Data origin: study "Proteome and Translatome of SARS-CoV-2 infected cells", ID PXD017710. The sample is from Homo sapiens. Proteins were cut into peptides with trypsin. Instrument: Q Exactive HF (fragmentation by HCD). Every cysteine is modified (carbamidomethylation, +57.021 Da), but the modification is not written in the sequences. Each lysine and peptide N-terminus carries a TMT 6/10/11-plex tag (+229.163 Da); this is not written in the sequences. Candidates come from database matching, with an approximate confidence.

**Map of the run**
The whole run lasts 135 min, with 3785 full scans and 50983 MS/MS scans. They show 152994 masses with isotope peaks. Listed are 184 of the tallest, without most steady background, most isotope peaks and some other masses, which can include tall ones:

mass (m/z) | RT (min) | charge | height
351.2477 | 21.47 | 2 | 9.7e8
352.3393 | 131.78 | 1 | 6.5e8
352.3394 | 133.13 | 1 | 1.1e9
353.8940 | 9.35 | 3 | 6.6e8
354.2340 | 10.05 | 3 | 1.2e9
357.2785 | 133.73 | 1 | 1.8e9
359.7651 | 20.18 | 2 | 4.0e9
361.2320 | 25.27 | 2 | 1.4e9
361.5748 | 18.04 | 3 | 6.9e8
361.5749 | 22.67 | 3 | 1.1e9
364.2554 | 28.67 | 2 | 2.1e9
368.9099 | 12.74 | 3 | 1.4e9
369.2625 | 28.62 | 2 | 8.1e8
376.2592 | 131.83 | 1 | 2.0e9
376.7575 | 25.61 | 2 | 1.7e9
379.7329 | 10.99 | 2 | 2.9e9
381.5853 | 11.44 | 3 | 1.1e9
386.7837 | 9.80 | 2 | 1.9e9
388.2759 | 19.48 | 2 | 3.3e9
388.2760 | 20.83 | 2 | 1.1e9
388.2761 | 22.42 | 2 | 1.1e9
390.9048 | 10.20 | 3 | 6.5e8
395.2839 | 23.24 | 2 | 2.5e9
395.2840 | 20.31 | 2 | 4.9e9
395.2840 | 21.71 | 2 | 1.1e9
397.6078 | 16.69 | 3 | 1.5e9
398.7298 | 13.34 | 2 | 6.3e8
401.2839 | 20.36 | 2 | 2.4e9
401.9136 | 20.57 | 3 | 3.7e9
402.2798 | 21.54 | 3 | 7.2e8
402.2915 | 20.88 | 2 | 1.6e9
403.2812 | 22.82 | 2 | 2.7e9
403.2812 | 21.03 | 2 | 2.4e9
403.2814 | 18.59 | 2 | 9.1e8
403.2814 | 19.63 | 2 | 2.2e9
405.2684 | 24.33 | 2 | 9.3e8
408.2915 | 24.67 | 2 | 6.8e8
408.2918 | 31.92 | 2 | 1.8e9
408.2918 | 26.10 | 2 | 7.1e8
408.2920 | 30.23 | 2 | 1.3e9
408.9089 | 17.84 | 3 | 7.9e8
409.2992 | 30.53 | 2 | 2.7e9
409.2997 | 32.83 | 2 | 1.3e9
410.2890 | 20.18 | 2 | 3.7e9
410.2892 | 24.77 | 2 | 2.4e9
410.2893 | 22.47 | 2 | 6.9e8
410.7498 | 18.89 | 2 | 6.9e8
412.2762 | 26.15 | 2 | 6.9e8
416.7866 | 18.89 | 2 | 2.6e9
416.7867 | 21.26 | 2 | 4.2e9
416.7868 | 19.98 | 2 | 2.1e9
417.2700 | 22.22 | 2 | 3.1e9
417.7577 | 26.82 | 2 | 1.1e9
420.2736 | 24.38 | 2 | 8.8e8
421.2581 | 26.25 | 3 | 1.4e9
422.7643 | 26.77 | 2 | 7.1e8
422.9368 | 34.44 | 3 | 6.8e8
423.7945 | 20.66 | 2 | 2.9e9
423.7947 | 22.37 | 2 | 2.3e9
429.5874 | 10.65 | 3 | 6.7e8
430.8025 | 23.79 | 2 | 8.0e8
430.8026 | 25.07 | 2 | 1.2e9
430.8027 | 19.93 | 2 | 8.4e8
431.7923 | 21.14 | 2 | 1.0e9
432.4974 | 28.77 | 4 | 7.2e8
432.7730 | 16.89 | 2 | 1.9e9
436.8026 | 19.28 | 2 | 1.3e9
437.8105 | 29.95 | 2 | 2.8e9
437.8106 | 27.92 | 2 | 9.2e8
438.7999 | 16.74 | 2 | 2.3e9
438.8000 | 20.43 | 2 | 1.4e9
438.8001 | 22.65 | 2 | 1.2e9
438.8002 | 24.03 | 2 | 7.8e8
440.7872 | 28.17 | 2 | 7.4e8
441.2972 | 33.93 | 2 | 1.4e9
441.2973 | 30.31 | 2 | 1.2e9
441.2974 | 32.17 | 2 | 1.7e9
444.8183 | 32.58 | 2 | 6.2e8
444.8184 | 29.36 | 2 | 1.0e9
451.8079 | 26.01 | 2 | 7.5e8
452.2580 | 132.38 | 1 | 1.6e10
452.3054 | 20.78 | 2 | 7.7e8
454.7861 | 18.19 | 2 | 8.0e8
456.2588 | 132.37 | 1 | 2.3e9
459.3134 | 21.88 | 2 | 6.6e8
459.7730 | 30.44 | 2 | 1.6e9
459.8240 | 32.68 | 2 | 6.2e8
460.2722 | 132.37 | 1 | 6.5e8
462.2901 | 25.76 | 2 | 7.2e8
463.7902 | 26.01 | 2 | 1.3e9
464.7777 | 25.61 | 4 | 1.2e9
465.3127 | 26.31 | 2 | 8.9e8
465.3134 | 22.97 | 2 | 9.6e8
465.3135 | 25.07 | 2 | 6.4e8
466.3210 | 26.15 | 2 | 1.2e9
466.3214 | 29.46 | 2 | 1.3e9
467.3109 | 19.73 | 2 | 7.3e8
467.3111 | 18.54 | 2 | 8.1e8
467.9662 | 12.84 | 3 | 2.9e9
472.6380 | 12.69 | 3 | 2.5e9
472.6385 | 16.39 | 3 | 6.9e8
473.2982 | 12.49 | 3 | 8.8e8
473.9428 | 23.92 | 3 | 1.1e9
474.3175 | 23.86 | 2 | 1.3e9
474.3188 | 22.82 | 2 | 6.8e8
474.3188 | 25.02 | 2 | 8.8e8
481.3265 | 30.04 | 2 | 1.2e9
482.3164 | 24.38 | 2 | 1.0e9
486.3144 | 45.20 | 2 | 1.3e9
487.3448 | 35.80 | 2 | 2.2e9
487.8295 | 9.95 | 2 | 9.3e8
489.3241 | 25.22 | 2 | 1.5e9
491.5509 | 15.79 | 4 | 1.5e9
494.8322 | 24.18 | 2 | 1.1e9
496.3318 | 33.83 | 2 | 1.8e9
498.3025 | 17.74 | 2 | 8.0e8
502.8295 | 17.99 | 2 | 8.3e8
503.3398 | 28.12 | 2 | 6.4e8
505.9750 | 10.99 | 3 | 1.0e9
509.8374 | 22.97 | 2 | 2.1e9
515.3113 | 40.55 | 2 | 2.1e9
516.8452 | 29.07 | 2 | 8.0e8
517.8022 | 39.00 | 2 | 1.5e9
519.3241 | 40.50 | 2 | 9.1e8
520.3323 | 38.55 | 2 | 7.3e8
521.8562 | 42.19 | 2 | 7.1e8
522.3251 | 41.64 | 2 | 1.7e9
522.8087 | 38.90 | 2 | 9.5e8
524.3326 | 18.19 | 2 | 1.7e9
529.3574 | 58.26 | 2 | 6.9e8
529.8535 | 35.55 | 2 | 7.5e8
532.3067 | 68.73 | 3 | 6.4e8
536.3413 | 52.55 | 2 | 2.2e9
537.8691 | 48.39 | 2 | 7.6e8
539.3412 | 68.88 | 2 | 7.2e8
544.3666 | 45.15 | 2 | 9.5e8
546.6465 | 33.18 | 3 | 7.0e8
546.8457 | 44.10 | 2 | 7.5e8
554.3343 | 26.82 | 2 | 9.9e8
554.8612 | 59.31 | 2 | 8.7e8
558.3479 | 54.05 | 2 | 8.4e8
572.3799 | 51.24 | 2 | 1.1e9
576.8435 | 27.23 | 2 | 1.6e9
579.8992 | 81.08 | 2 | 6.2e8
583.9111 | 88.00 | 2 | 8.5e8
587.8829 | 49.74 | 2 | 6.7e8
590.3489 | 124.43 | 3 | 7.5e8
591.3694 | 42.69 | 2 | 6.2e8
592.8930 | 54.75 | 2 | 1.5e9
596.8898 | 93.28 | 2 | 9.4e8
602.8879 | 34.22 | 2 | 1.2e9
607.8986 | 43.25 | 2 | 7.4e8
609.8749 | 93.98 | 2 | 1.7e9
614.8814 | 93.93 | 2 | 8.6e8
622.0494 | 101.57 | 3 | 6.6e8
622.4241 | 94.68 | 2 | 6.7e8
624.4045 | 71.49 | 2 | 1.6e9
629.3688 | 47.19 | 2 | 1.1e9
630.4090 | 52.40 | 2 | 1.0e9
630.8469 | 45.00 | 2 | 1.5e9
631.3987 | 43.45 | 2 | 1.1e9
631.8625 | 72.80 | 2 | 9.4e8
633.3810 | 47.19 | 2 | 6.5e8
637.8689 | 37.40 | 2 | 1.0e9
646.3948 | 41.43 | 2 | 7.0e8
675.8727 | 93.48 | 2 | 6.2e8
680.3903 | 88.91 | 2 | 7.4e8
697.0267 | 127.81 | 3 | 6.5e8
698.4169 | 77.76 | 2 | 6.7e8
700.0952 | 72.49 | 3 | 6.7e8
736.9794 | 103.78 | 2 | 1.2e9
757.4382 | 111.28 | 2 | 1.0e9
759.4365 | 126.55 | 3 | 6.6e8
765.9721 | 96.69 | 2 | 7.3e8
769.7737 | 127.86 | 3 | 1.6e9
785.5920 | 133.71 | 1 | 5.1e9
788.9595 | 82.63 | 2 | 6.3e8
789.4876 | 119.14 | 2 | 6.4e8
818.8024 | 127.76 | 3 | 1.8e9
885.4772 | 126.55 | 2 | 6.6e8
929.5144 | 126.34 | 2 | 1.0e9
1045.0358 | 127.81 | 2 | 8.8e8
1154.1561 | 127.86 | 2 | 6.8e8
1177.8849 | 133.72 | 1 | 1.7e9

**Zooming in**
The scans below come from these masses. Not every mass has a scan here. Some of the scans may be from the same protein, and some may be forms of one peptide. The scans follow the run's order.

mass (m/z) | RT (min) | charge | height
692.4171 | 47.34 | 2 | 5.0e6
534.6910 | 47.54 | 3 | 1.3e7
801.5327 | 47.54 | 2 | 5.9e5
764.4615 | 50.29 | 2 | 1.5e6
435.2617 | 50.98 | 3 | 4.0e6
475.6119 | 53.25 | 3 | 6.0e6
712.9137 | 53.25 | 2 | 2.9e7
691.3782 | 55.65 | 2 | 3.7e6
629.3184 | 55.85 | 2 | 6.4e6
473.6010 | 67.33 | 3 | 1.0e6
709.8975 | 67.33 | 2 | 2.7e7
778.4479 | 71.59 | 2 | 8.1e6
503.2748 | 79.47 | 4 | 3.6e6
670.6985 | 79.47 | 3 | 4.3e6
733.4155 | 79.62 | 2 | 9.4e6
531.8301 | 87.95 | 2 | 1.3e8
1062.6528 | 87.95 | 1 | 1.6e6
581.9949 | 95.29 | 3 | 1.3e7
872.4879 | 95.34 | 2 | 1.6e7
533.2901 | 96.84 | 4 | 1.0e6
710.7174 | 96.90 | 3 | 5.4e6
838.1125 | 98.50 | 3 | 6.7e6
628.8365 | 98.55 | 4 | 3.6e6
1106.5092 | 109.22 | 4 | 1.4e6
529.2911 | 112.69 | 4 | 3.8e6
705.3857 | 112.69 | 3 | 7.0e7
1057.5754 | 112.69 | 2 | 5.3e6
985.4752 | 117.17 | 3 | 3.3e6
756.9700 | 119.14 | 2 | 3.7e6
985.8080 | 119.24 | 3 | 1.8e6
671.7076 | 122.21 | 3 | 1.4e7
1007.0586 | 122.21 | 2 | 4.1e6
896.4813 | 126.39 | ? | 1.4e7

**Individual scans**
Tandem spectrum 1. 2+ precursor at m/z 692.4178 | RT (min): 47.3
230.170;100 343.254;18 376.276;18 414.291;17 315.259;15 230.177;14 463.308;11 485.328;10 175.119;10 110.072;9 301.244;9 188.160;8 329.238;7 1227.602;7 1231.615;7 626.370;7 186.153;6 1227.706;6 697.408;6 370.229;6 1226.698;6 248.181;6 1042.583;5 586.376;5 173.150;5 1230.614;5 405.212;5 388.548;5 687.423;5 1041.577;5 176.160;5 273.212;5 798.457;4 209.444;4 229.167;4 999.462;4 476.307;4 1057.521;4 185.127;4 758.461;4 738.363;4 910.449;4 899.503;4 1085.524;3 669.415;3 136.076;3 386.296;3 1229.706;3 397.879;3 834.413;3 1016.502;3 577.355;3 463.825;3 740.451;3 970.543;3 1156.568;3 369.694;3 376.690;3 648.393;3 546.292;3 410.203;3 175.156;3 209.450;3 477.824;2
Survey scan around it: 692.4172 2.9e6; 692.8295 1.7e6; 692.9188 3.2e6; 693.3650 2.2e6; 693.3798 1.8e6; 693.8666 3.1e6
Fragment ions: 376.28 y1 +K | 463.31 y2 +S | 626.37 y3 +Y | 697.41 y4 +A | 798.46 y5 +T | 899.50 y6 +T | 970.54 y7 +A | 1041.58 y8 +A | 343.25 b1 +I | 414.29 b2 +A | 485.33 b3 +A | 586.38 b4 +T | 687.42 b5 +T | 758.46 b6 +A | 669.42 b5-H2O | 740.45 b6-H2O | 315.26 a1 | 386.30 a2 | 136.08 Y immonium | 230.17 whole tag | 1042.58 y8 isotope
Peptide candidates:
* IAATTAYSK (almost certain)
Protein: Mitogen-activated protein kinase kinase kinase 7 (MAP3K7, O43318)

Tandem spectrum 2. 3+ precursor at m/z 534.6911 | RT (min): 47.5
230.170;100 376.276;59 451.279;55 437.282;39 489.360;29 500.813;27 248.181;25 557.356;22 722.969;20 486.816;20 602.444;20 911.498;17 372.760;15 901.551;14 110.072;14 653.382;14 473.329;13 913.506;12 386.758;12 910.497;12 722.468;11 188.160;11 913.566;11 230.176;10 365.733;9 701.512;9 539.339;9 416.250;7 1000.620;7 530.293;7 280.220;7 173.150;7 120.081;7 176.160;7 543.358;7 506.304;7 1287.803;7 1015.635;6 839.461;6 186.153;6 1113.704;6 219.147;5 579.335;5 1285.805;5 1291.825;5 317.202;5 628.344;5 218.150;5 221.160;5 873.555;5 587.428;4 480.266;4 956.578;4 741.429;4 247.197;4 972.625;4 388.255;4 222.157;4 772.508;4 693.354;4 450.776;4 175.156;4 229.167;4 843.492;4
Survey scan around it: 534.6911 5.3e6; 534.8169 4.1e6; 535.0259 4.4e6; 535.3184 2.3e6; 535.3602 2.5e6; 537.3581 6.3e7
Fragment ions: 376.28 y1 +K | 489.36 y2 +I | 602.44 y3 +L | 701.51 y4 +V | 1015.64 y7 +GQE | 587.43 b1 +K | 772.51 b3 +GQ | 386.76 b3++ | 901.55 b4 +E | 451.28 b4++ | 1000.62 b5 +V | 500.81 b5++ | 1113.70 b6 +L | 557.36 b6++ | 873.56 a4 | 972.63 a5 | 230.17 whole tag
Peptide candidates:
* KGQEVLIK (almost certain)
Protein: Acyl-CoA dehydrogenase family member 11 (ACAD11, Q709F0)

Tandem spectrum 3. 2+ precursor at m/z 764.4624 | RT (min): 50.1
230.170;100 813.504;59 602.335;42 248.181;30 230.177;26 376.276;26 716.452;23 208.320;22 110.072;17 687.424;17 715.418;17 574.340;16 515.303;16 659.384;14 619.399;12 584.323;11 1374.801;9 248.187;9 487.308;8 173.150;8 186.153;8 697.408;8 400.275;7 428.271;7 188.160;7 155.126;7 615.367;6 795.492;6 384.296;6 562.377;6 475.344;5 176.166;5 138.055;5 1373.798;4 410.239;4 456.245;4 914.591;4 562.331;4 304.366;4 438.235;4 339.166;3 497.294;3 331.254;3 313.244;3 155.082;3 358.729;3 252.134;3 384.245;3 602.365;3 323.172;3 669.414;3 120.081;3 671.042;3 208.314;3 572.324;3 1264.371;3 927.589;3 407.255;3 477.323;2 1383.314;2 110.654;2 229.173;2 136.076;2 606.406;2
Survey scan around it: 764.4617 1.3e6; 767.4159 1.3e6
Fragment ions: 376.28 y1 +K | 475.34 y2 +V | 562.38 y3 +S | 619.40 y4 +G | 716.45 y5 +P | 358.73 y5++ | 813.50 y6 +P | 407.26 y6++ | 428.27 b2 +PT | 515.30 b3 +S | 602.34 b4 +S | 715.42 b5 +L | 602.37 y4-NH3 | 795.49 y6-H2O | 497.29 b3-H2O | 584.32 b4-H2O | 697.41 b5-H2O | 400.28 a2 | 487.31 a3 | 574.34 a4 | 687.42 a5 | 155.08 PG internal | 252.13 PPG internal | 339.17 PPGS internal | 438.24 PPGSV internal | 230.17 whole tag
Peptide candidates:
* PTSSLPPGSVK (almost certain)
Protein: Ensconsin (MAP7, Q14244)

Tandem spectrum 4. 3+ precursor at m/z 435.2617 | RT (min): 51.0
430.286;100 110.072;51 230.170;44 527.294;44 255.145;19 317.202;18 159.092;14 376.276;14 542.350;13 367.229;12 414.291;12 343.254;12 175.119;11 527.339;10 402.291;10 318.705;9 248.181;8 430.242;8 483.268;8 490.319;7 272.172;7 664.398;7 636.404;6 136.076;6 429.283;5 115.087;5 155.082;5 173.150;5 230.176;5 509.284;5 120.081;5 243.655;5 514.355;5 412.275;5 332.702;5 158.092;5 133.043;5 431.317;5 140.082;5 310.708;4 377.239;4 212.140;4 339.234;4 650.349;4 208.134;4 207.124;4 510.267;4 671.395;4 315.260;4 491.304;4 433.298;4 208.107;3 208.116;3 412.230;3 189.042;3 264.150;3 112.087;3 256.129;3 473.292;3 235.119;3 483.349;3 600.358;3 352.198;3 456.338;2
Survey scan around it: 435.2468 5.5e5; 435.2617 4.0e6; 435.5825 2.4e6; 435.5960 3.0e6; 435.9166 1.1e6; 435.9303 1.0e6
Fragment ions: 175.12 y1 +R | 272.17 y2 +P | 430.24 y4 +GT | 527.29 y5 +P | 264.15 y5++ | 317.20 b1 +S | 430.29 b2 +L | 527.34 b3 +P | 664.40 b4 +H | 332.70 b4++ | 158.09 y1-NH3 | 255.15 y2-NH3 | 412.23 y4-H2O | 509.28 y5-H2O | 510.27 y5-NH3 | 412.28 b2-H2O | 402.29 a2 | 636.40 a4 | 155.08 PG internal | 207.12 PH-CO internal | 235.12 PH internal | 256.13 PGT internal | 110.07 H immonium | 112.09 R-NH3 immonium | 230.17 whole tag
Peptide candidates:
* SLPHLPGTPR (almost certain)
Protein: Ensconsin (MAP7, Q14244)

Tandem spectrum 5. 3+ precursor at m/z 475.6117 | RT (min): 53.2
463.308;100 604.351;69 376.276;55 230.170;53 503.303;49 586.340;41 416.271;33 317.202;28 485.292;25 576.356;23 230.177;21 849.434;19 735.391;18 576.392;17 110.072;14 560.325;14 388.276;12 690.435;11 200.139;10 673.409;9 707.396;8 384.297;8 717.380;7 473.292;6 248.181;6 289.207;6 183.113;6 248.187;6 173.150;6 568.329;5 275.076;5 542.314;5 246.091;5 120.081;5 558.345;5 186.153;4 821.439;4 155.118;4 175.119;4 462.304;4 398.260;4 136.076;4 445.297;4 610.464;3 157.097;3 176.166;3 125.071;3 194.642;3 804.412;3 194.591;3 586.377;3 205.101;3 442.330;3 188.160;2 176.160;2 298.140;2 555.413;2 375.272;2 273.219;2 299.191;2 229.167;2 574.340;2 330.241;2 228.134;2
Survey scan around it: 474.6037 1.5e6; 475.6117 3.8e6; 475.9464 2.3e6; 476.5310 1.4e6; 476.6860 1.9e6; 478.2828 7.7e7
Fragment ions: 376.28 y1 +K | 463.31 y2 +S | 576.39 y3 +L | 690.44 y4 +N | 317.20 b1 +S | 416.27 b2 +V | 503.30 b3 +S | 604.35 b4 +T | 735.39 b5 +M | 849.43 b6 +N | 445.30 y2-H2O | 673.41 y4-NH3 | 398.26 b2-H2O | 485.29 b3-H2O | 586.34 b4-H2O | 717.38 b5-H2O | 289.21 a1 | 388.28 a2 | 576.36 a4 | 707.40 a5 | 821.44 a6 | 200.14 NL-CO internal | 228.13 NL internal | 246.09 MN internal | 230.17 whole tag
Peptide candidates:
* SVSTMNLSK (almost certain)
Protein: Ensconsin (MAP7, Q14244)

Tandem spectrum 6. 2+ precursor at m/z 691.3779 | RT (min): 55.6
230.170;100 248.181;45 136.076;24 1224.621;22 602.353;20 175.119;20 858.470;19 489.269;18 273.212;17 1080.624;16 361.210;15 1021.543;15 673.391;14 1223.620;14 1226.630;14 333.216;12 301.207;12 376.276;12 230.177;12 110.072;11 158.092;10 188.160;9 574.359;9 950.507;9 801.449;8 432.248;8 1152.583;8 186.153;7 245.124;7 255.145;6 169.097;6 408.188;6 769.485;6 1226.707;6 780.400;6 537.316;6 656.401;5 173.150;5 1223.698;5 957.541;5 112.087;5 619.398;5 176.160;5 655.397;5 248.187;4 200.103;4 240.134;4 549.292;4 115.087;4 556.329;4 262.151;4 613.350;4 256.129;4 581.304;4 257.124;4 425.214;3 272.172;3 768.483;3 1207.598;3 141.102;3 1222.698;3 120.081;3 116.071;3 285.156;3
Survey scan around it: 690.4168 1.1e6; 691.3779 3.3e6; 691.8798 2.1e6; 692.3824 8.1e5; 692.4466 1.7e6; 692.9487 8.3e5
Fragment ions: 175.12 y1 +R | 262.15 y2 +S | 425.21 y3 +Y | 581.30 y5 +GV | 780.40 y7 +AQ | 950.51 y9 +GI | 1021.54 y10 +A | 361.21 b1 +M | 432.25 b2 +A | 489.27 b3 +G | 602.35 b4 +I | 673.39 b5 +A | 801.45 b6 +Q | 858.47 b7 +G | 957.54 b8 +V | 158.09 y1-NH3 | 245.12 y2-NH3 | 408.19 y3-NH3 | 333.22 a1 | 574.36 a4 | 257.12 AQG internal | 285.16 QGV internal | 112.09 R-NH3 immonium | 136.08 Y immonium | 230.17 whole tag
Peptide candidates:
* MAGIAQGVYSR (almost certain)
Protein: Acyl-CoA dehydrogenase family member 11 (ACAD11, Q709F0)

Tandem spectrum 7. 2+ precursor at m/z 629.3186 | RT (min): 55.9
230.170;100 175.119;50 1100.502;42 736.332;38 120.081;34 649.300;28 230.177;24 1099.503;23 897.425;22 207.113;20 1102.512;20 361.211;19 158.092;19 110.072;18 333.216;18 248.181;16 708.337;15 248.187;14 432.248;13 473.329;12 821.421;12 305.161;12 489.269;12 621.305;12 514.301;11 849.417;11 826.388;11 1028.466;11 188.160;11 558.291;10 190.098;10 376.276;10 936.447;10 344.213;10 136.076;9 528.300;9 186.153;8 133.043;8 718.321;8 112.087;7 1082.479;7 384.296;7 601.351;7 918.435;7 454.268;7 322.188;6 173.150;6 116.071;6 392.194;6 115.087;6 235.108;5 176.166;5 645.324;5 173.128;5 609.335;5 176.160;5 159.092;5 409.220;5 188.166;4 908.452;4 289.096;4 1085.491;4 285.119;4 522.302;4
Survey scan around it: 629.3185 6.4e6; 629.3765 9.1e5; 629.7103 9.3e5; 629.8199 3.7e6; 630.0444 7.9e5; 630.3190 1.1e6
Fragment ions: 175.12 y1 +R | 322.19 y2 +F | 409.22 y3 +S | 522.30 y4 +L | 609.34 y5 +S | 826.39 y7 +GC | 897.43 y8 +A | 361.21 b1 +M | 432.25 b2 +A | 489.27 b3 +G | 649.30 b4 +C | 736.33 b5 +S | 849.42 b6 +L | 936.45 b7 +S | 158.09 y1-NH3 | 305.16 y2-NH3 | 392.19 y3-NH3 | 718.32 b5-H2O | 918.44 b7-H2O | 333.22 a1 | 621.31 a4 | 708.34 a5 | 821.42 a6 | 908.45 a7 | 289.10 AGC internal | 112.09 R-NH3 immonium | 120.08 F immonium | 133.04 C(cam) immonium | 230.17 whole tag
Peptide candidates:
* MAGCSLSFR (almost certain)
Protein: Sulfotransferase 1A3 (SULT1A3, P0DMM9) (or a close relative)

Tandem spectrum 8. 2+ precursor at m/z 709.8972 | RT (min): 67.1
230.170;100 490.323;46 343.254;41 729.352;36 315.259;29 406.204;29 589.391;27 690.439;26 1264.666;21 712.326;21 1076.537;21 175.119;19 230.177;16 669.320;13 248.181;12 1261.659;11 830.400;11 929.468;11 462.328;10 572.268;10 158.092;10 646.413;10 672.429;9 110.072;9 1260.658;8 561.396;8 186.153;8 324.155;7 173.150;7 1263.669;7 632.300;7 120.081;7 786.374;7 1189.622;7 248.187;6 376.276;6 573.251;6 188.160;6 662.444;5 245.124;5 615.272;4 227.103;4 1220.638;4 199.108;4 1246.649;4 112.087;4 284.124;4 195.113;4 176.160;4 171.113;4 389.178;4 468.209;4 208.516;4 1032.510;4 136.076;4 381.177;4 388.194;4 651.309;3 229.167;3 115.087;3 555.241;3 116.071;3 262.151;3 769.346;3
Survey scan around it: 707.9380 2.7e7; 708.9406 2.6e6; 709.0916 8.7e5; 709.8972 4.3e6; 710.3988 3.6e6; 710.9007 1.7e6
Fragment ions: 175.12 y1 +R | 262.15 y2 +S | 406.20 y4 +GS | 632.30 y6 +PE | 729.35 y7 +P | 830.40 y8 +T | 929.47 y9 +V | 1076.54 y10 +F | 343.25 b1 +L | 490.32 b2 +F | 589.39 b3 +V | 690.44 b4 +T | 158.09 y1-NH3 | 245.12 y2-NH3 | 388.19 y4-H2O | 389.18 y4-NH3 | 615.27 y6-NH3 | 712.33 y7-NH3 | 672.43 b4-H2O | 315.26 a1 | 462.33 a2 | 561.40 a3 | 662.44 a4 | 171.11 TP-CO internal | 195.11 PP internal | 199.11 TP internal | 227.10 PE internal | 284.12 PEG internal | 324.16 PPE internal | 381.18 PPEG internal | 468.21 PPEGS internal | 555.24 PPEGSS internal | 112.09 R-NH3 immonium | 120.08 F immonium | 230.17 whole tag
Peptide candidates:
* LFVTPPEGSSR (almost certain)
Protein: Ensconsin (MAP7, Q14244)

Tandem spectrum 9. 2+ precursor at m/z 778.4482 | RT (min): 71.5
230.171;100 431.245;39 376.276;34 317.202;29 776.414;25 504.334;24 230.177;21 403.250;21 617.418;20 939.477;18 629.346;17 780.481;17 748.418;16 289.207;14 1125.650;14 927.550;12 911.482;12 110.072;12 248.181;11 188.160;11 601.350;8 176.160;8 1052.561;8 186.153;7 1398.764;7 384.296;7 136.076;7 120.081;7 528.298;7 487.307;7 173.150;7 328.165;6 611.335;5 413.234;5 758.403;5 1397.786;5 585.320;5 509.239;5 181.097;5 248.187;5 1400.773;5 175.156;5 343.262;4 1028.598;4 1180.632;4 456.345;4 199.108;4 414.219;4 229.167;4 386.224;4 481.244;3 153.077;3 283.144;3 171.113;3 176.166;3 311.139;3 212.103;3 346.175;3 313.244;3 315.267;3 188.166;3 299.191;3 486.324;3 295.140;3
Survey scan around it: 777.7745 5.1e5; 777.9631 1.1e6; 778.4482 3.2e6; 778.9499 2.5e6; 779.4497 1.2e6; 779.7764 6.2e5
Fragment ions: 376.28 y1 +K | 504.33 y2 +Q | 617.42 y3 +L | 780.48 y4 +Y | 927.55 y5 +F | 1028.60 y6 +T | 1125.65 y7 +P | 317.20 b1 +S | 431.25 b2 +N | 528.30 b3 +P | 629.35 b4 +T | 776.41 b5 +F | 939.48 b6 +Y | 1052.56 b7 +L | 486.32 y2-H2O | 487.31 y2-NH3 | 413.23 b2-H2O | 414.22 b2-NH3 | 611.34 b4-H2O | 758.40 b5-H2O | 289.21 a1 | 403.25 a2 | 601.35 a4 | 748.42 a5 | 911.48 a6 | 171.11 PT-CO internal | 181.10 PT-H2O internal | 199.11 PT internal | 212.10 NP internal | 283.14 FY-CO internal | 311.14 FY internal | 328.17 PTF-H2O internal | 346.18 PTF internal | 509.24 PTFY internal | 120.08 F immonium | 136.08 Y immonium | 230.17 whole tag
Peptide candidates:
* SNPTFYLQK (almost certain)
Protein: Acyl-CoA dehydrogenase family member 11 (ACAD11, Q709F0)

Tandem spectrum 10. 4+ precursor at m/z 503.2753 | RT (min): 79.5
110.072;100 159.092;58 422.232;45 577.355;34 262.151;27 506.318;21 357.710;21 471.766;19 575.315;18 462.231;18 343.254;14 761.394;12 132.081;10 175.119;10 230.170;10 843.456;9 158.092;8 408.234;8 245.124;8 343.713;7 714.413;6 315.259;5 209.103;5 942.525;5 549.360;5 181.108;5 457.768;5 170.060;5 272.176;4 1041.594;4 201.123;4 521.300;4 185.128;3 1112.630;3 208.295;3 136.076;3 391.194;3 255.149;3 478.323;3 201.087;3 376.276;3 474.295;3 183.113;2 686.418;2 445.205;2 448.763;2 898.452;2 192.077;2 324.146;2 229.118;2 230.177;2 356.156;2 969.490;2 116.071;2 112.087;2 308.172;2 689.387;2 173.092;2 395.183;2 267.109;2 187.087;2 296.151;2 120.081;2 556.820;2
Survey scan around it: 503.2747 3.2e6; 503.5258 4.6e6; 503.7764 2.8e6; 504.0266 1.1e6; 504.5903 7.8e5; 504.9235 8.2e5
Fragment ions: 175.12 y1 +R | 262.15 y2 +S | 391.19 y3 +E | 462.23 y4 +A | 575.32 y5 +I | 761.39 y6 +W | 898.45 y7 +H | 969.49 y8 +A | 343.25 b1 +L | 506.32 b2 +Y | 577.36 b3 +A | 714.41 b4 +H | 357.71 b4++ | 843.46 b5 +E | 422.23 b5++ | 942.53 b6 +V | 471.77 b6++ | 1041.59 b7 +V | 521.30 b7++ | 1112.63 b8 +A | 556.82 b8++ | 158.09 y1-NH3 | 245.12 y2-NH3 | 445.21 y4-NH3 | 315.26 a1 | 478.32 a2 | 549.36 a3 | 686.42 a4 | 173.09 AE-CO internal | 181.11 AH-CO internal | 185.13 IA internal | 201.09 AE internal | 201.12 EV-CO internal | 209.10 AH internal | 229.12 EV internal | 267.11 HE internal | 296.15 HW-CO internal | 308.17 VAH internal | 324.15 HW internal | 395.18 AHW internal | 110.07 H immonium | 112.09 R-NH3 immonium | 136.08 Y immonium | 159.09 W immonium | 230.17 whole tag
Peptide candidates:
* LYAHEVVAHWIAESR (almost certain)
Protein: Acyl-CoA dehydrogenase family member 11 (ACAD11, Q709F0)

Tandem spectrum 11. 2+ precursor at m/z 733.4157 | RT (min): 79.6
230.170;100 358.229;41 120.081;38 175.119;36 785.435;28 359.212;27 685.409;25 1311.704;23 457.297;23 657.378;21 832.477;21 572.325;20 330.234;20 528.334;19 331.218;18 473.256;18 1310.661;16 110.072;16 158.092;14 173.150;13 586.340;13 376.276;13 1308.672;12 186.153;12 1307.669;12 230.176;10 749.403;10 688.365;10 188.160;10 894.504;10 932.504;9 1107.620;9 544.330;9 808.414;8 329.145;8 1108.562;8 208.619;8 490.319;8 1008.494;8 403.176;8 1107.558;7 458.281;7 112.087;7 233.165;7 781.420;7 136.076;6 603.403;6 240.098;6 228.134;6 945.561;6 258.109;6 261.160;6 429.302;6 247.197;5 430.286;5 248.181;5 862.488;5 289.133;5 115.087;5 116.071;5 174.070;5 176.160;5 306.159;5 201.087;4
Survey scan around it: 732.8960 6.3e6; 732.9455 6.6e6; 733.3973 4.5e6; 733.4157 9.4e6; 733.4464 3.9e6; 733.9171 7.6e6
Fragment ions: 175.12 y1 +R | 781.42 y7 | 894.50 y8 +L | 1107.62 y10 +NV | 359.21 b1 +E | 473.26 b2 +N | 572.33 b3 +V | 685.41 b4 +L | 832.48 b5 +F | 945.56 b6 +L | 158.09 y1-NH3 | 331.22 a1 | 544.33 a3 | 112.09 R-NH3 immonium | 120.08 F immonium | 230.17 whole tag
Peptide candidates:
* ENVLFLTSGTR (almost certain)
Protein: Ensconsin (MAP7, Q14244)
Further peaks fit a co-eluting peptide: QVAEQFLNMR/2 at m/z 732.90, with 306.16 y2 | 457.30 b2 | 528.33 b3 | 657.38 b4 | 785.44 b5 | 808.41 y6 | 932.50 b6 | 1008.49 y8 | 1107.56 y9

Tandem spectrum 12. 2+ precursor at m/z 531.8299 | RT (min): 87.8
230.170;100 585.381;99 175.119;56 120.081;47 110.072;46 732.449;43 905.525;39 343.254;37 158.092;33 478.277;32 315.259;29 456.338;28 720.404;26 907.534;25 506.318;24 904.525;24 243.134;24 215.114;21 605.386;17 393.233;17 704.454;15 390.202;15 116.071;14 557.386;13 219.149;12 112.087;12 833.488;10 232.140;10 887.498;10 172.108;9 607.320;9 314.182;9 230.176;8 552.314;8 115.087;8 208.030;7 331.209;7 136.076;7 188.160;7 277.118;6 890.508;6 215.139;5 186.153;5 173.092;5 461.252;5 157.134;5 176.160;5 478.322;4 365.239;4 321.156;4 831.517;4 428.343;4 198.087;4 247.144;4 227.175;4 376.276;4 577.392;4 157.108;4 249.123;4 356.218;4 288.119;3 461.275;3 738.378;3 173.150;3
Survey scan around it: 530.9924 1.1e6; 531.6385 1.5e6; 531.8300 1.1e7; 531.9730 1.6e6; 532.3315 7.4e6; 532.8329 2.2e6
Fragment ions: 175.12 y1 +R | 232.14 y2 +G | 331.21 y3 +V | 478.28 y4 +F | 607.32 y5 +E | 720.40 y6 +L | 343.25 b1 +I | 456.34 b2 +L | 585.38 b3 +E | 732.45 b4 +F | 831.52 b5 +V | 157.11 y1-H2O | 158.09 y1-NH3 | 215.11 y2-NH3 | 314.18 y3-NH3 | 461.25 y4-NH3 | 315.26 a1 | 428.34 a2 | 557.39 a3 | 704.45 a4 | 215.14 LE-CO internal | 219.15 FV-CO internal | 243.13 LE internal | 247.14 FV internal | 249.12 EF-CO internal | 277.12 EF internal | 390.20 LEF internal | 112.09 R-NH3 immonium | 120.08 F immonium | 230.17 whole tag
Peptide candidates:
* ILEFVGR (almost certain)
Protein: Sulfotransferase 1A3 (SULT1A3, P0DMM9) (or a close relative)

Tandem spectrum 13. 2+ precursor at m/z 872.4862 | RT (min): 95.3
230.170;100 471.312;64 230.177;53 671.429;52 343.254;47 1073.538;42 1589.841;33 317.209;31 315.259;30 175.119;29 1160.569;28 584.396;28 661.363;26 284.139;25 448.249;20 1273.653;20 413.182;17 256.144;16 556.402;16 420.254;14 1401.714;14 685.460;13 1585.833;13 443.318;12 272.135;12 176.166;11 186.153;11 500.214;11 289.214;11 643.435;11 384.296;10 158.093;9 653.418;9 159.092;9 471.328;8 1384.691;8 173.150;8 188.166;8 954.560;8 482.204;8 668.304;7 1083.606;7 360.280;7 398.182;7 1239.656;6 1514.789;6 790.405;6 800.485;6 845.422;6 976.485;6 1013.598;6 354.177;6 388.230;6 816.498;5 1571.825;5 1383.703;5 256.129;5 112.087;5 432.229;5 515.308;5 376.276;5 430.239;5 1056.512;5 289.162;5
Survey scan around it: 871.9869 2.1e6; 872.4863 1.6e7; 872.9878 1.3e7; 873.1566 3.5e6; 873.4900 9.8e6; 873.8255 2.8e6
Fragment ions: 175.12 y1 +R | 289.16 y2 +N | 388.23 y3 +V | 661.36 y6 +SSV | 790.41 y7 +E | 976.49 y8 +W | 1073.54 y9 +P | 1160.57 y10 +S | 1273.65 y11 +L | 1401.71 y12 +Q | 343.25 b1 +L | 471.31 b2 +Q | 584.40 b3 +L | 671.43 b4 +S | 954.56 b6 +PW | 1083.61 b7 +E | 158.09 y1-NH3 | 272.14 y2-NH3 | 1056.51 y9-NH3 | 1383.70 y12-H2O | 1384.69 y12-NH3 | 653.42 b4-H2O | 1239.66 b9-H2O | 315.26 a1 | 443.32 a2 | 556.40 a3 | 643.44 a4 | 256.14 PW-CO internal | 284.14 PW internal | 413.18 PWE internal | 500.21 SPWE internal | 112.09 R-NH3 immonium | 159.09 W immonium | 230.17 whole tag
Peptide candidates:
* LQLSPWESSVVNR (almost certain)
Protein: Ensconsin (MAP7, Q14244)

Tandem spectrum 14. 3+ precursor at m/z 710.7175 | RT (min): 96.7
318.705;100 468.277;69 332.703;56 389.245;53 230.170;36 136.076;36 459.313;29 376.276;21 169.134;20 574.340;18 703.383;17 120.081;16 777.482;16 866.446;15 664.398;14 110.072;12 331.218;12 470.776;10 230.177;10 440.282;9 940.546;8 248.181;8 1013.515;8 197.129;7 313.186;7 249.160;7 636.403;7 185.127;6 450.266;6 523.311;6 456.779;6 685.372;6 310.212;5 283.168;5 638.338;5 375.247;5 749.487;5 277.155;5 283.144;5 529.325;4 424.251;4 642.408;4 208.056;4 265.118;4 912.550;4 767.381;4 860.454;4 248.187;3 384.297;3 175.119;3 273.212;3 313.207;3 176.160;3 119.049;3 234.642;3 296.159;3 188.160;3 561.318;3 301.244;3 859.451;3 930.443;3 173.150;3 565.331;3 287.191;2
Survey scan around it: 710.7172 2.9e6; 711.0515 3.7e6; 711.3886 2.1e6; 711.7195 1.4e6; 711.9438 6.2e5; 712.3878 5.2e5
Fragment ions: 376.28 y1 +K | 523.31 y2 +M[Oxidation] | 638.34 y3 +D | 767.38 y4 +E | 930.44 y5 +Y | 331.22 b1 +T | 468.28 b2 +H | 234.64 b2++ | 565.33 b3 +P | 283.17 b3++ | 664.40 b4 +V | 332.70 b4++ | 777.48 b5 +L | 389.25 b5++ | 940.55 b6 +Y | 470.78 b6++ | 459.31 y2-CH4SO | 574.34 y3-CH4SO | 703.38 y4-CH4SO | 866.45 y5-CH4SO | 1013.52 y6-CH4SO | 450.27 b2-H2O | 440.28 a2 | 636.40 a4 | 749.49 a5 | 912.55 a6 | 169.13 PV-CO internal | 197.13 PV internal | 249.16 LY-CO internal | 277.16 LY internal | 310.21 PVL internal | 110.07 H immonium | 120.08 F immonium | 136.08 Y immonium | 230.17 whole tag
Peptide candidates:
* THPVLYLFYEDM[Oxidation]K (almost certain)
Protein: Sulfotransferase 1A3 (SULT1A3, P0DMM9) (or a close relative)

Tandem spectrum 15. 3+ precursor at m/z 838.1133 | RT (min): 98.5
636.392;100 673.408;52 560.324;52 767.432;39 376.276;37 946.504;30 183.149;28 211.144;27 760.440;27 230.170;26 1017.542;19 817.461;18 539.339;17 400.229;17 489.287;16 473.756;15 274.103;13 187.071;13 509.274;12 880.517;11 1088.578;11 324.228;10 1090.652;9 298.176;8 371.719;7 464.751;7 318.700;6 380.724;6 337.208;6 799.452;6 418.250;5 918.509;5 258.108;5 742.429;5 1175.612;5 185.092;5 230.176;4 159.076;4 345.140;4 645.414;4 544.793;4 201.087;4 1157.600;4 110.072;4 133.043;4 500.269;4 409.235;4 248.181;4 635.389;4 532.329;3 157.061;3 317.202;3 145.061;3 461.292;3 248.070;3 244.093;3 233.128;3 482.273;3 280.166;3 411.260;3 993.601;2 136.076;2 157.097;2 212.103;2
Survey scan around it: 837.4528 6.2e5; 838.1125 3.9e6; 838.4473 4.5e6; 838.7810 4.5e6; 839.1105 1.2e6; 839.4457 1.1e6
Fragment ions: 376.28 y1 +K | 539.34 y2 +Y | 636.39 y3 +P | 318.70 y3++ | 767.43 y4 +M | 880.52 y5 +I | 993.60 y6 +I | 1090.65 y7 +P | 317.20 b1 +S | 418.25 b2 +T | 489.29 b3 +A | 560.32 b4 +A | 673.41 b5 +L | 760.44 b6 +S | 817.46 b7 +G | 946.50 b8 +E | 1017.54 b9 +A | 1088.58 b10 +A | 1175.61 b11 +S | 742.43 b6-H2O | 799.45 b7-H2O | 1157.60 b11-H2O | 461.29 a3 | 532.33 a4 | 645.41 a5 | 918.51 a8 | 145.06 SG internal | 157.10 SP-CO internal | 159.08 AS internal | 183.15 PI-CO internal | 185.09 SP internal | 187.07 GE internal | 201.09 EA internal | 211.14 PI internal | 248.07 SC internal | 258.11 GEA internal | 274.10 SGE internal | 280.17 SPI-H2O internal | 298.18 SPI internal | 324.23 PII internal | 345.14 SGEA internal | 411.26 SPII internal | 133.04 C(cam) immonium | 136.08 Y immonium | 230.17 whole tag
Peptide candidates:
* STAALSGEAASCSPIIMPYK (almost certain)
Protein: Ensconsin (MAP7, Q14244)

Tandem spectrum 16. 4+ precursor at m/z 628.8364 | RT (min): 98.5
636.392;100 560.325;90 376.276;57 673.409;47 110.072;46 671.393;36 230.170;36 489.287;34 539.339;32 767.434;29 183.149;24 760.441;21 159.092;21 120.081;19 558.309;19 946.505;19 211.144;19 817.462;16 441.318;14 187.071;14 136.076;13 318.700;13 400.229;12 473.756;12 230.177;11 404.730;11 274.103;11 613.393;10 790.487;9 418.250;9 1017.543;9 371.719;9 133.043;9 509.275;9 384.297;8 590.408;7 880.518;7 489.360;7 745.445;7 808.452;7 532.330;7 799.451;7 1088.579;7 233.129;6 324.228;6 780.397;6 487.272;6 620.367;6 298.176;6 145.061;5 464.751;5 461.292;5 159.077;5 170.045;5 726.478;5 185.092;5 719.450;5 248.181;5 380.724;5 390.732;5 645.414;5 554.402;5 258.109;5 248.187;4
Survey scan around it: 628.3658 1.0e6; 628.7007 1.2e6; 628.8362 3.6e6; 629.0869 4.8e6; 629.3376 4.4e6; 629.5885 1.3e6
Same neutral mass as scan 15, in a different charge state and at about the same time. Shared peaks include scan 15's b9, b10, y1, y2, y3, y3++, y4 and y5.
Fragment ions: 376.28 y1 +K | 539.34 y2 +Y | 636.39 y3 +P | 318.70 y3++ | 767.43 y4 +M | 880.52 y5 +I | 418.25 b2 +ST | 489.29 b3 +A | 560.33 b4 +A | 673.41 b5 +L | 760.44 b6 +S | 817.46 b7 +G | 946.51 b8 +E | 1017.54 b9 +A | 1088.58 b10 +A | 799.45 b7-H2O | 461.29 a3 | 532.33 a4 | 645.41 a5 | 145.06 SG internal | 159.08 AS internal | 183.15 PI-CO internal | 185.09 SP internal | 187.07 GE internal | 211.14 PI internal | 258.11 GEA internal | 274.10 SGE internal | 298.18 SPI internal | 324.23 PII internal | 133.04 C(cam) immonium | 136.08 Y immonium | 230.17 whole tag
Peptide candidates:
* STAALSGEAASCSPIIMPYK (almost certain)
Protein: Ensconsin (MAP7, Q14244)
Further peaks fit a co-eluting peptide: EQALHWVAETLK/3 at m/z 628.37, with 487.27 b2 | 489.36 y2 | 558.31 b3 | 590.41 y3 | 671.39 b4 | 719.45 y4 | 790.49 y5 | 808.45 b5

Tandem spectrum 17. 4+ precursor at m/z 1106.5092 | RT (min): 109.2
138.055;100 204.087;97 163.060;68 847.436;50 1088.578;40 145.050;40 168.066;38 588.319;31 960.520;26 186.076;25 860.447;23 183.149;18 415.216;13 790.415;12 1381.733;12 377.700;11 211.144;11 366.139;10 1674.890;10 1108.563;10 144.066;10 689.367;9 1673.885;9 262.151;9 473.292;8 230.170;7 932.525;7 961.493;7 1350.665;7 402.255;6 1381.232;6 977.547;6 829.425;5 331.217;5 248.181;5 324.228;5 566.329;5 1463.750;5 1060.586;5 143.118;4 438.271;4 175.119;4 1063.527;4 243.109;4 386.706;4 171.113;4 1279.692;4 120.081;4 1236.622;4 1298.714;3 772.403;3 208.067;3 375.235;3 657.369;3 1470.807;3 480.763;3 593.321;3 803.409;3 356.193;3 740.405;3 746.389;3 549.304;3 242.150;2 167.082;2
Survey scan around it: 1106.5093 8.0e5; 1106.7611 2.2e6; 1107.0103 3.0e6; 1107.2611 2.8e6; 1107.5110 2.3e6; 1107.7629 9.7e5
Fragment ions: 175.12 y1 +R | 262.15 y2 +S | 375.24 y3 +I | 657.37 y6 +PAN | 1470.81 y13 | 331.22 b1 +T | 402.26 b2 +A | 473.29 b3 +A | 588.32 b4 +D | 689.37 b5 +T | 790.42 b6 +T | 847.44 b7 +G | 960.52 b8 +L | 1088.58 b9 +Q | 1298.71 b11 +PI | 740.41 y7-H2O | 772.40 b6-H2O | 829.43 b7-H2O | 932.53 a8 | 1060.59 a9 | 138.06 HexNAc fragment | 144.07 HexNAc fragment | 168.07 HexNAc-2H2O | 186.08 HexNAc-H2O | 204.09 HexNAc | 366.14 HexHexNAc | 1279.69 Y0++ | 1381.23 Y1++ | 143.12 GL-CO internal | 171.11 GL internal | 183.15 PI-CO internal | 211.14 PI internal | 242.15 LQ internal | 243.11 NQ internal | 324.23 PIL internal | 356.19 LNQ internal | 438.27 PILN internal | 566.33 PILNQ internal | 120.08 F immonium | 230.17 whole tag | 1381.73 Y1++ isotope
Peptide candidates:
* TAADTTGLQPILNQFTPAN[Glycan:HexNAc2Hex9]ISR (highly likely)
Protein: Integrin alpha-V (ITGAV, P06756)

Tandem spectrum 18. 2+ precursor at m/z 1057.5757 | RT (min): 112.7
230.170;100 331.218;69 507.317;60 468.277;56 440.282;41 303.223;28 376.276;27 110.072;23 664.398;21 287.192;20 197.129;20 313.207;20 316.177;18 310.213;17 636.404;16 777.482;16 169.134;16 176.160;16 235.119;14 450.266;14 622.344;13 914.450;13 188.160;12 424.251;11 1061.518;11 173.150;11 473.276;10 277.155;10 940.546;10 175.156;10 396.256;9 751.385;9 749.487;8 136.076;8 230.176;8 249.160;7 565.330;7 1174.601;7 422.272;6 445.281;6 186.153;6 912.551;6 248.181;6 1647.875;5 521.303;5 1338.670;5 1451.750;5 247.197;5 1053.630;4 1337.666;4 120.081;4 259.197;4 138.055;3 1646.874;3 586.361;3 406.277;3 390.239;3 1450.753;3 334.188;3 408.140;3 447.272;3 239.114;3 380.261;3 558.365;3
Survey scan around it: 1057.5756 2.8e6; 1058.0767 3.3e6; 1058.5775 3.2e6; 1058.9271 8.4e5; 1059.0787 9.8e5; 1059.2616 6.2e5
Against scan 14, the neutral mass is about 15.99 Da lighter. Recurring here: that scan's b1, b2, b3, b4, b5, b6 and y1. Moved by the same mass: scan 14's y2 to 507.32, y3 to 622.34, y4 to 751.39, y5 to 914.45.
Fragment ions: 376.28 y1 +K | 507.32 y2 +M | 622.34 y3 +D | 751.39 y4 +E | 914.45 y5 +Y | 1061.52 y6 +F | 1174.60 y7 +L | 1337.67 y8 +Y | 1450.75 y9 +L | 1646.87 y11 +PV | 331.22 b1 +T | 468.28 b2 +H | 565.33 b3 +P | 664.40 b4 +V | 777.48 b5 +L | 940.55 b6 +Y | 1053.63 b7 +L | 450.27 b2-H2O | 303.22 a1 | 440.28 a2 | 636.40 a4 | 749.49 a5 | 912.55 a6 | 169.13 PV-CO internal | 197.13 PV internal | 235.12 HP internal | 249.16 LY-CO internal | 277.16 LY internal | 310.21 PVL internal | 334.19 HPV internal | 390.24 LYL internal | 408.14 YED internal | 447.27 HPVL internal | 473.28 PVLY internal | 586.36 PVLYL internal | 110.07 H immonium | 120.08 F immonium | 136.08 Y immonium | 230.17 whole tag | 1338.67 y8 isotope | 1451.75 y9 isotope | 1647.88 y11 isotope
Peptide candidates:
* THPVLYLFYEDMK (almost certain)
Protein: Sulfotransferase 1A3 (SULT1A3, P0DMM9) (or a close relative)

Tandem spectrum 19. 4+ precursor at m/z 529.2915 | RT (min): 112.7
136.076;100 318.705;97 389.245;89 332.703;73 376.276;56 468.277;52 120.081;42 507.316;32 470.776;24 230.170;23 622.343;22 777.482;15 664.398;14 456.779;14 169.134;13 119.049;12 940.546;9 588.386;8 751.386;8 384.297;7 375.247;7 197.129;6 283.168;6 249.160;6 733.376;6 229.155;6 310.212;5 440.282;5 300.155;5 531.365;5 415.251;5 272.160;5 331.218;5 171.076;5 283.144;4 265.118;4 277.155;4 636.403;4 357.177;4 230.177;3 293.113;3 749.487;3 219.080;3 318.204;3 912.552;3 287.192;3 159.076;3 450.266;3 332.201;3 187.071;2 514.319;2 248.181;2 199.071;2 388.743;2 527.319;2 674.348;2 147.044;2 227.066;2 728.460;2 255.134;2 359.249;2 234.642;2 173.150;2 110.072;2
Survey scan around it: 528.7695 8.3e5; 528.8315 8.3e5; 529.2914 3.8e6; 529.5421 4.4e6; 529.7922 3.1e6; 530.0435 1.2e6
The same neutral mass as scan 18, at another charge and at about the same time. Shared peaks include scan 18's b2, b4, b5, b6, y1, y2, y3 and y4.
Fragment ions: 376.28 y1 +K | 507.32 y2 +M | 622.34 y3 +D | 751.39 y4 +E | 331.22 b1 +T | 468.28 b2 +H | 234.64 b2++ | 283.17 b3++ +P | 664.40 b4 +V | 332.70 b4++ | 777.48 b5 +L | 389.25 b5++ | 940.55 b6 +Y | 470.78 b6++ | 527.32 b7++ +L | 359.25 y1-NH3 | 733.38 y4-H2O | 450.27 b2-H2O | 440.28 a2 | 636.40 a4 | 749.49 a5 | 912.55 a6 | 169.13 PV-CO internal | 197.13 PV internal | 249.16 LY-CO internal | 265.12 YE-CO internal | 277.16 LY internal | 293.11 YE internal | 310.21 PVL internal | 110.07 H immonium | 120.08 F immonium | 136.08 Y immonium | 230.17 whole tag
Peptide candidates:
* THPVLYLFYEDMK (almost certain)
Protein: Sulfotransferase 1A3 (SULT1A3, P0DMM9) (or a close relative)

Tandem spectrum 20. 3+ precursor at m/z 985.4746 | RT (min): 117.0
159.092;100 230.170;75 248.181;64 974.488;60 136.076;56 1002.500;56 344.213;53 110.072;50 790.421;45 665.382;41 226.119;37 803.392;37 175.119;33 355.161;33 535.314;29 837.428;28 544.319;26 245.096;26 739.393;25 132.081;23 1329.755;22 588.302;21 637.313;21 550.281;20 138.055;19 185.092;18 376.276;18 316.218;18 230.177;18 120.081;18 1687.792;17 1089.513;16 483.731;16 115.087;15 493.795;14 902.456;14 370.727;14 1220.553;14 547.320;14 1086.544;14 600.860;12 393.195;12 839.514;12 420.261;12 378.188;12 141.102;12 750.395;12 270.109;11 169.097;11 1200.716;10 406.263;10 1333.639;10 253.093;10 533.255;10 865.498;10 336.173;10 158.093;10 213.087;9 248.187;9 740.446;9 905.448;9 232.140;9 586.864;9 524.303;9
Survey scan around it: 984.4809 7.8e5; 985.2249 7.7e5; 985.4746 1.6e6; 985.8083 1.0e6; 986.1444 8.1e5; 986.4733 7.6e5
Fragment ions: 175.12 y1 +R | 550.28 y4 +PFM | 637.31 y5 +S | 750.40 y6 +I | 837.43 y7 +S | 974.49 y8 +H | 1089.51 y9 +D | 1220.55 y10 +M | 1333.64 y11 +L | 1687.79 y14 +PQE | 344.21 b1 +N | 588.30 b3 +PM[Oxidation] | 803.39 b5 +TN | 158.09 y1-NH3 | 533.26 y4-NH3 | 524.30 b3-CH4SO | 739.39 b5-CH4SO | 902.46 b6-CH4SO | 316.22 a1 | 355.16 PQE internal | 110.07 H immonium | 120.08 F immonium | 136.08 Y immonium | 230.17 whole tag
Peptide candidates:
* NPM[Oxidation]TNYTTVPQELMDHSISPFMR (almost certain)
Protein: Sulfotransferase 1A3 (SULT1A3, P0DMM9)

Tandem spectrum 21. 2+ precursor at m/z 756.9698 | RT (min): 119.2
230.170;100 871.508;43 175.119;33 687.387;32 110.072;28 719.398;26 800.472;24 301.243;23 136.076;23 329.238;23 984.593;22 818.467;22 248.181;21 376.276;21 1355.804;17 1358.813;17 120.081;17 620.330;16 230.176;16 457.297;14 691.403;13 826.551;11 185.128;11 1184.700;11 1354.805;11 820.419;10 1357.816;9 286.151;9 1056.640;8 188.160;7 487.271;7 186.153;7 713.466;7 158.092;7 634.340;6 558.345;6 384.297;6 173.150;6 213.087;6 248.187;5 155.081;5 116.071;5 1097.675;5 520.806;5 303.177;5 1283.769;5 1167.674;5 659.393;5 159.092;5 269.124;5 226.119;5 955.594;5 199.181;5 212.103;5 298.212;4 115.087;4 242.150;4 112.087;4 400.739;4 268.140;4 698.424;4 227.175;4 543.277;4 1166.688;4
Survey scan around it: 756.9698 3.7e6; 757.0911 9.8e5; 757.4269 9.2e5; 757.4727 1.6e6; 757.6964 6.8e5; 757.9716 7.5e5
Fragment ions: 175.12 y1 +R | 303.18 y2 +Q | 713.47 y6 | 826.55 y7 +I | 955.59 y8 +E | 1056.64 y9 +T | 1184.70 y10 +Q | 329.24 b1 +V | 457.30 b2 +Q | 558.35 b3 +T | 687.39 b4 +E | 800.47 b5 +I | 871.51 b6 +A | 984.59 b7 +L | 1097.68 b8 +L | 158.09 y1-NH3 | 286.15 y2-NH3 | 1166.69 y10-H2O | 1167.67 y10-NH3 | 301.24 a1 | 659.39 a4 | 298.21 IAL internal | 112.09 R-NH3 immonium | 230.17 whole tag
Peptide candidates:
* VQTEIALLLQR (almost certain)
Protein: Mitogen-activated protein kinase kinase kinase 7 (MAP3K7, O43318)

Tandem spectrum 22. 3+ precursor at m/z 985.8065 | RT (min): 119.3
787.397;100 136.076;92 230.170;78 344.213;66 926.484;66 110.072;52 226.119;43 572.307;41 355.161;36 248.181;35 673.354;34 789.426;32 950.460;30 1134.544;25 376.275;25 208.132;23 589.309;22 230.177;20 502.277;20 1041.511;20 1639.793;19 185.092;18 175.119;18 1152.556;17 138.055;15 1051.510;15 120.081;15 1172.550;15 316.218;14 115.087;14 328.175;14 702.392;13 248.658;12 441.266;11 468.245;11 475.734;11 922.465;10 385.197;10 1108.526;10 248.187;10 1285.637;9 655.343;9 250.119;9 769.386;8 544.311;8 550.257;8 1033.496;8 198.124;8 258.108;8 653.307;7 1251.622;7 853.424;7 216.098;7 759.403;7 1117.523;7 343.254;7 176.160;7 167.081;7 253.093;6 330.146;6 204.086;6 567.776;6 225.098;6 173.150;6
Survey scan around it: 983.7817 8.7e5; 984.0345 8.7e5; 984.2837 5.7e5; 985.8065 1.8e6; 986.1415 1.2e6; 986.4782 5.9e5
Fragment ions: 175.12 y1 +R | 653.31 y5 | 853.42 y7 +SI | 344.21 b1 +N | 441.27 b2 +P | 572.31 b3 +M | 673.35 b4 +T | 787.40 b5 +N | 950.46 b6 +Y | 1051.51 b7 +T | 1152.56 b8 +T | 1251.62 b9 +V | 502.28 y4-CH4SO | 589.31 y5-CH4SO | 702.39 y6-CH4SO | 789.43 y7-CH4SO | 926.48 y8-CH4SO | 1041.51 y9-CH4SO | 1172.55 y10-CH4SO | 1285.64 y11-CH4SO | 1639.79 y14-CH4SO | 655.34 b4-H2O | 769.39 b5-H2O | 1033.50 b7-H2O | 1134.54 b8-H2O | 316.22 a1 | 544.31 a3 | 759.40 a5 | 922.47 a6 | 167.08 SP-H2O internal | 185.09 SP internal | 198.12 PQ-CO internal | 216.10 TN internal | 225.10 HS internal | 226.12 PQ internal | 253.09 DH internal | 258.11 QE internal | 330.15 PMT internal | 355.16 PQE internal | 468.25 PQEL internal | 110.07 H immonium | 120.08 F immonium | 136.08 Y immonium | 230.17 whole tag
Peptide candidates:
* NPMTNYTTVPQELMDHSISPFM[Oxidation]R at M+1 (highly likely)
Protein: Sulfotransferase 1A3 (SULT1A3, P0DMM9)

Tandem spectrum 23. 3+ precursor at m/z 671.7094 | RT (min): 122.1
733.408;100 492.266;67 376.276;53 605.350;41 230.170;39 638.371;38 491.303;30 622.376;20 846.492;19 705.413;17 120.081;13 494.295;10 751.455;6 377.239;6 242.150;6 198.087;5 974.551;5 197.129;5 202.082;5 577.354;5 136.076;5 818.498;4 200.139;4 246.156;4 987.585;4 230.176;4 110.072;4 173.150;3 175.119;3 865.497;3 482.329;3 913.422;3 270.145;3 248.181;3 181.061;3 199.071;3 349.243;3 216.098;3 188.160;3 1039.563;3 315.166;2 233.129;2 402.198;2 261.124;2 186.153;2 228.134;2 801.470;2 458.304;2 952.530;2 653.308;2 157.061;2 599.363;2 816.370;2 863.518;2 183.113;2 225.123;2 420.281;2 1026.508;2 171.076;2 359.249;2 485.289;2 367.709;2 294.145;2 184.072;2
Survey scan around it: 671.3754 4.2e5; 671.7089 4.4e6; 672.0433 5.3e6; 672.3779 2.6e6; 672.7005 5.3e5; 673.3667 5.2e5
Fragment ions: 376.28 y1 +K | 491.30 y2 +D | 246.16 y2++ | 638.37 y3 +F | 751.46 y4 +L | 865.50 y5 +N | 952.53 y6 +S | 1039.56 y7 +S | 377.24 b1 +F | 492.27 b2 +D | 605.35 b3 +L | 733.41 b4 +Q | 846.49 b5 +I | 974.55 b6 +Q | 359.25 y1-NH3 | 349.24 a1 | 577.35 a3 | 705.41 a4 | 818.50 a5 | 184.07 SN-H2O internal | 198.09 QS-H2O internal | 200.14 NL-CO internal | 202.08 SN internal | 216.10 QS internal | 228.13 NL internal | 242.15 LQ internal | 315.17 SNL internal | 402.20 SSNL internal | 120.08 F immonium | 230.17 whole tag
Peptide candidates:
* FDLQIQSSNLFDK (almost certain)
Protein: Integrin alpha-V (ITGAV, P06756)

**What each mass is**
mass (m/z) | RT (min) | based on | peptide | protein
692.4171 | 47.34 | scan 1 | IAATTAYSK | MAP3K7
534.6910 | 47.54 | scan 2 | KGQEVLIK | ACAD11
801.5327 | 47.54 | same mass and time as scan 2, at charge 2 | KGQEVLIK | ACAD11
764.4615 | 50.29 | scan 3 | PTSSLPPGSVK | MAP7
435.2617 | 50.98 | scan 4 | SLPHLPGTPR | MAP7
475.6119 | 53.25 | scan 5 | SVSTMNLSK | MAP7
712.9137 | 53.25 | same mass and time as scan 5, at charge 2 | SVSTMNLSK | MAP7
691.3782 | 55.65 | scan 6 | MAGIAQGVYSR | ACAD11
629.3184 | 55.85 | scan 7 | MAGCSLSFR | SULT1A3 (or a close relative)
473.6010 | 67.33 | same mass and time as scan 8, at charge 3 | LFVTPPEGSSR | MAP7
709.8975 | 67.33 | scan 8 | LFVTPPEGSSR | MAP7
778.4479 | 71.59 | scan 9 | SNPTFYLQK | ACAD11
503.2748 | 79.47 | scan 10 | LYAHEVVAHWIAESR | ACAD11
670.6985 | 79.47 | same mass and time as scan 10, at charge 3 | LYAHEVVAHWIAESR | ACAD11
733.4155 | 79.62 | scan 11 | ENVLFLTSGTR | MAP7
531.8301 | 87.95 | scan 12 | ILEFVGR | SULT1A3 (or a close relative)
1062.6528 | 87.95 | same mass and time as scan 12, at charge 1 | ILEFVGR | SULT1A3 (or a close relative)
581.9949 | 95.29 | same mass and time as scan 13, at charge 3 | LQLSPWESSVVNR | MAP7
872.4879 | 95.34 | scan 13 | LQLSPWESSVVNR | MAP7
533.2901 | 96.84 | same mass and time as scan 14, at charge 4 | THPVLYLFYEDM[Oxidation]K | SULT1A3 (or a close relative)
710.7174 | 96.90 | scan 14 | THPVLYLFYEDM[Oxidation]K | SULT1A3 (or a close relative)
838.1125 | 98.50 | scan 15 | STAALSGEAASCSPIIMPYK | MAP7
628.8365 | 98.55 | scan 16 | STAALSGEAASCSPIIMPYK | MAP7
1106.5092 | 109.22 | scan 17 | TAADTTGLQPILNQFTPAN[Glycan:HexNAc2Hex9]ISR | ITGAV
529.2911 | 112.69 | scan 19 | THPVLYLFYEDMK | SULT1A3 (or a close relative)
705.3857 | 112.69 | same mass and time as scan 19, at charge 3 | THPVLYLFYEDMK | SULT1A3 (or a close relative)
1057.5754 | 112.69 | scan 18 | THPVLYLFYEDMK | SULT1A3 (or a close relative)
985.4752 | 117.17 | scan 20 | NPM[Oxidation]TNYTTVPQELMDHSISPFMR | SULT1A3
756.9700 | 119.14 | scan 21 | VQTEIALLLQR | MAP3K7
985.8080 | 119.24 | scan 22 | NPMTNYTTVPQELMDHSISPFM[Oxidation]R at M+1 | SULT1A3
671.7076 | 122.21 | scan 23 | FDLQIQSSNLFDK | ITGAV
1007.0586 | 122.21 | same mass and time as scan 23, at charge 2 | FDLQIQSSNLFDK | ITGAV
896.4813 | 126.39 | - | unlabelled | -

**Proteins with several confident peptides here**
- Scans 1 and 21: 2 peptides of Mitogen-activated protein kinase kinase kinase 7 (MAP3K7, O43318). These scans cover residues 399-407 and 536-546 of its 606 residues.
- Scans 2, 6, 9 and 10: 4 peptides of Acyl-CoA dehydrogenase family member 11 (ACAD11, Q709F0). These scans cover residues 54-62, 316-326, 378-385 and 664-678 of its 780 residues.
- Scans 3, 4, 5, 8, 11, 13, 15 and 16: 7 peptides of Ensconsin (MAP7, Q14244). These scans cover residues 181-189, 216-228, 242-261, 274-284, 301-311 and 335-355 of its 749 residues.
- Scans 7, 12, 14, 18, 19, 20 and 22: 4 peptides of Sulfotransferase 1A3 (SULT1A3, P0DMM9). These scans cover residues 185-197, 207-213, 235-257 and 284-292 of its 295 residues. 3 of the peptides could also come from a close relative.
- Scans 17 and 23: 2 peptides of Integrin alpha-V (ITGAV, P06756). These scans cover residues 597-618 and 743-755 of its 1048 residues.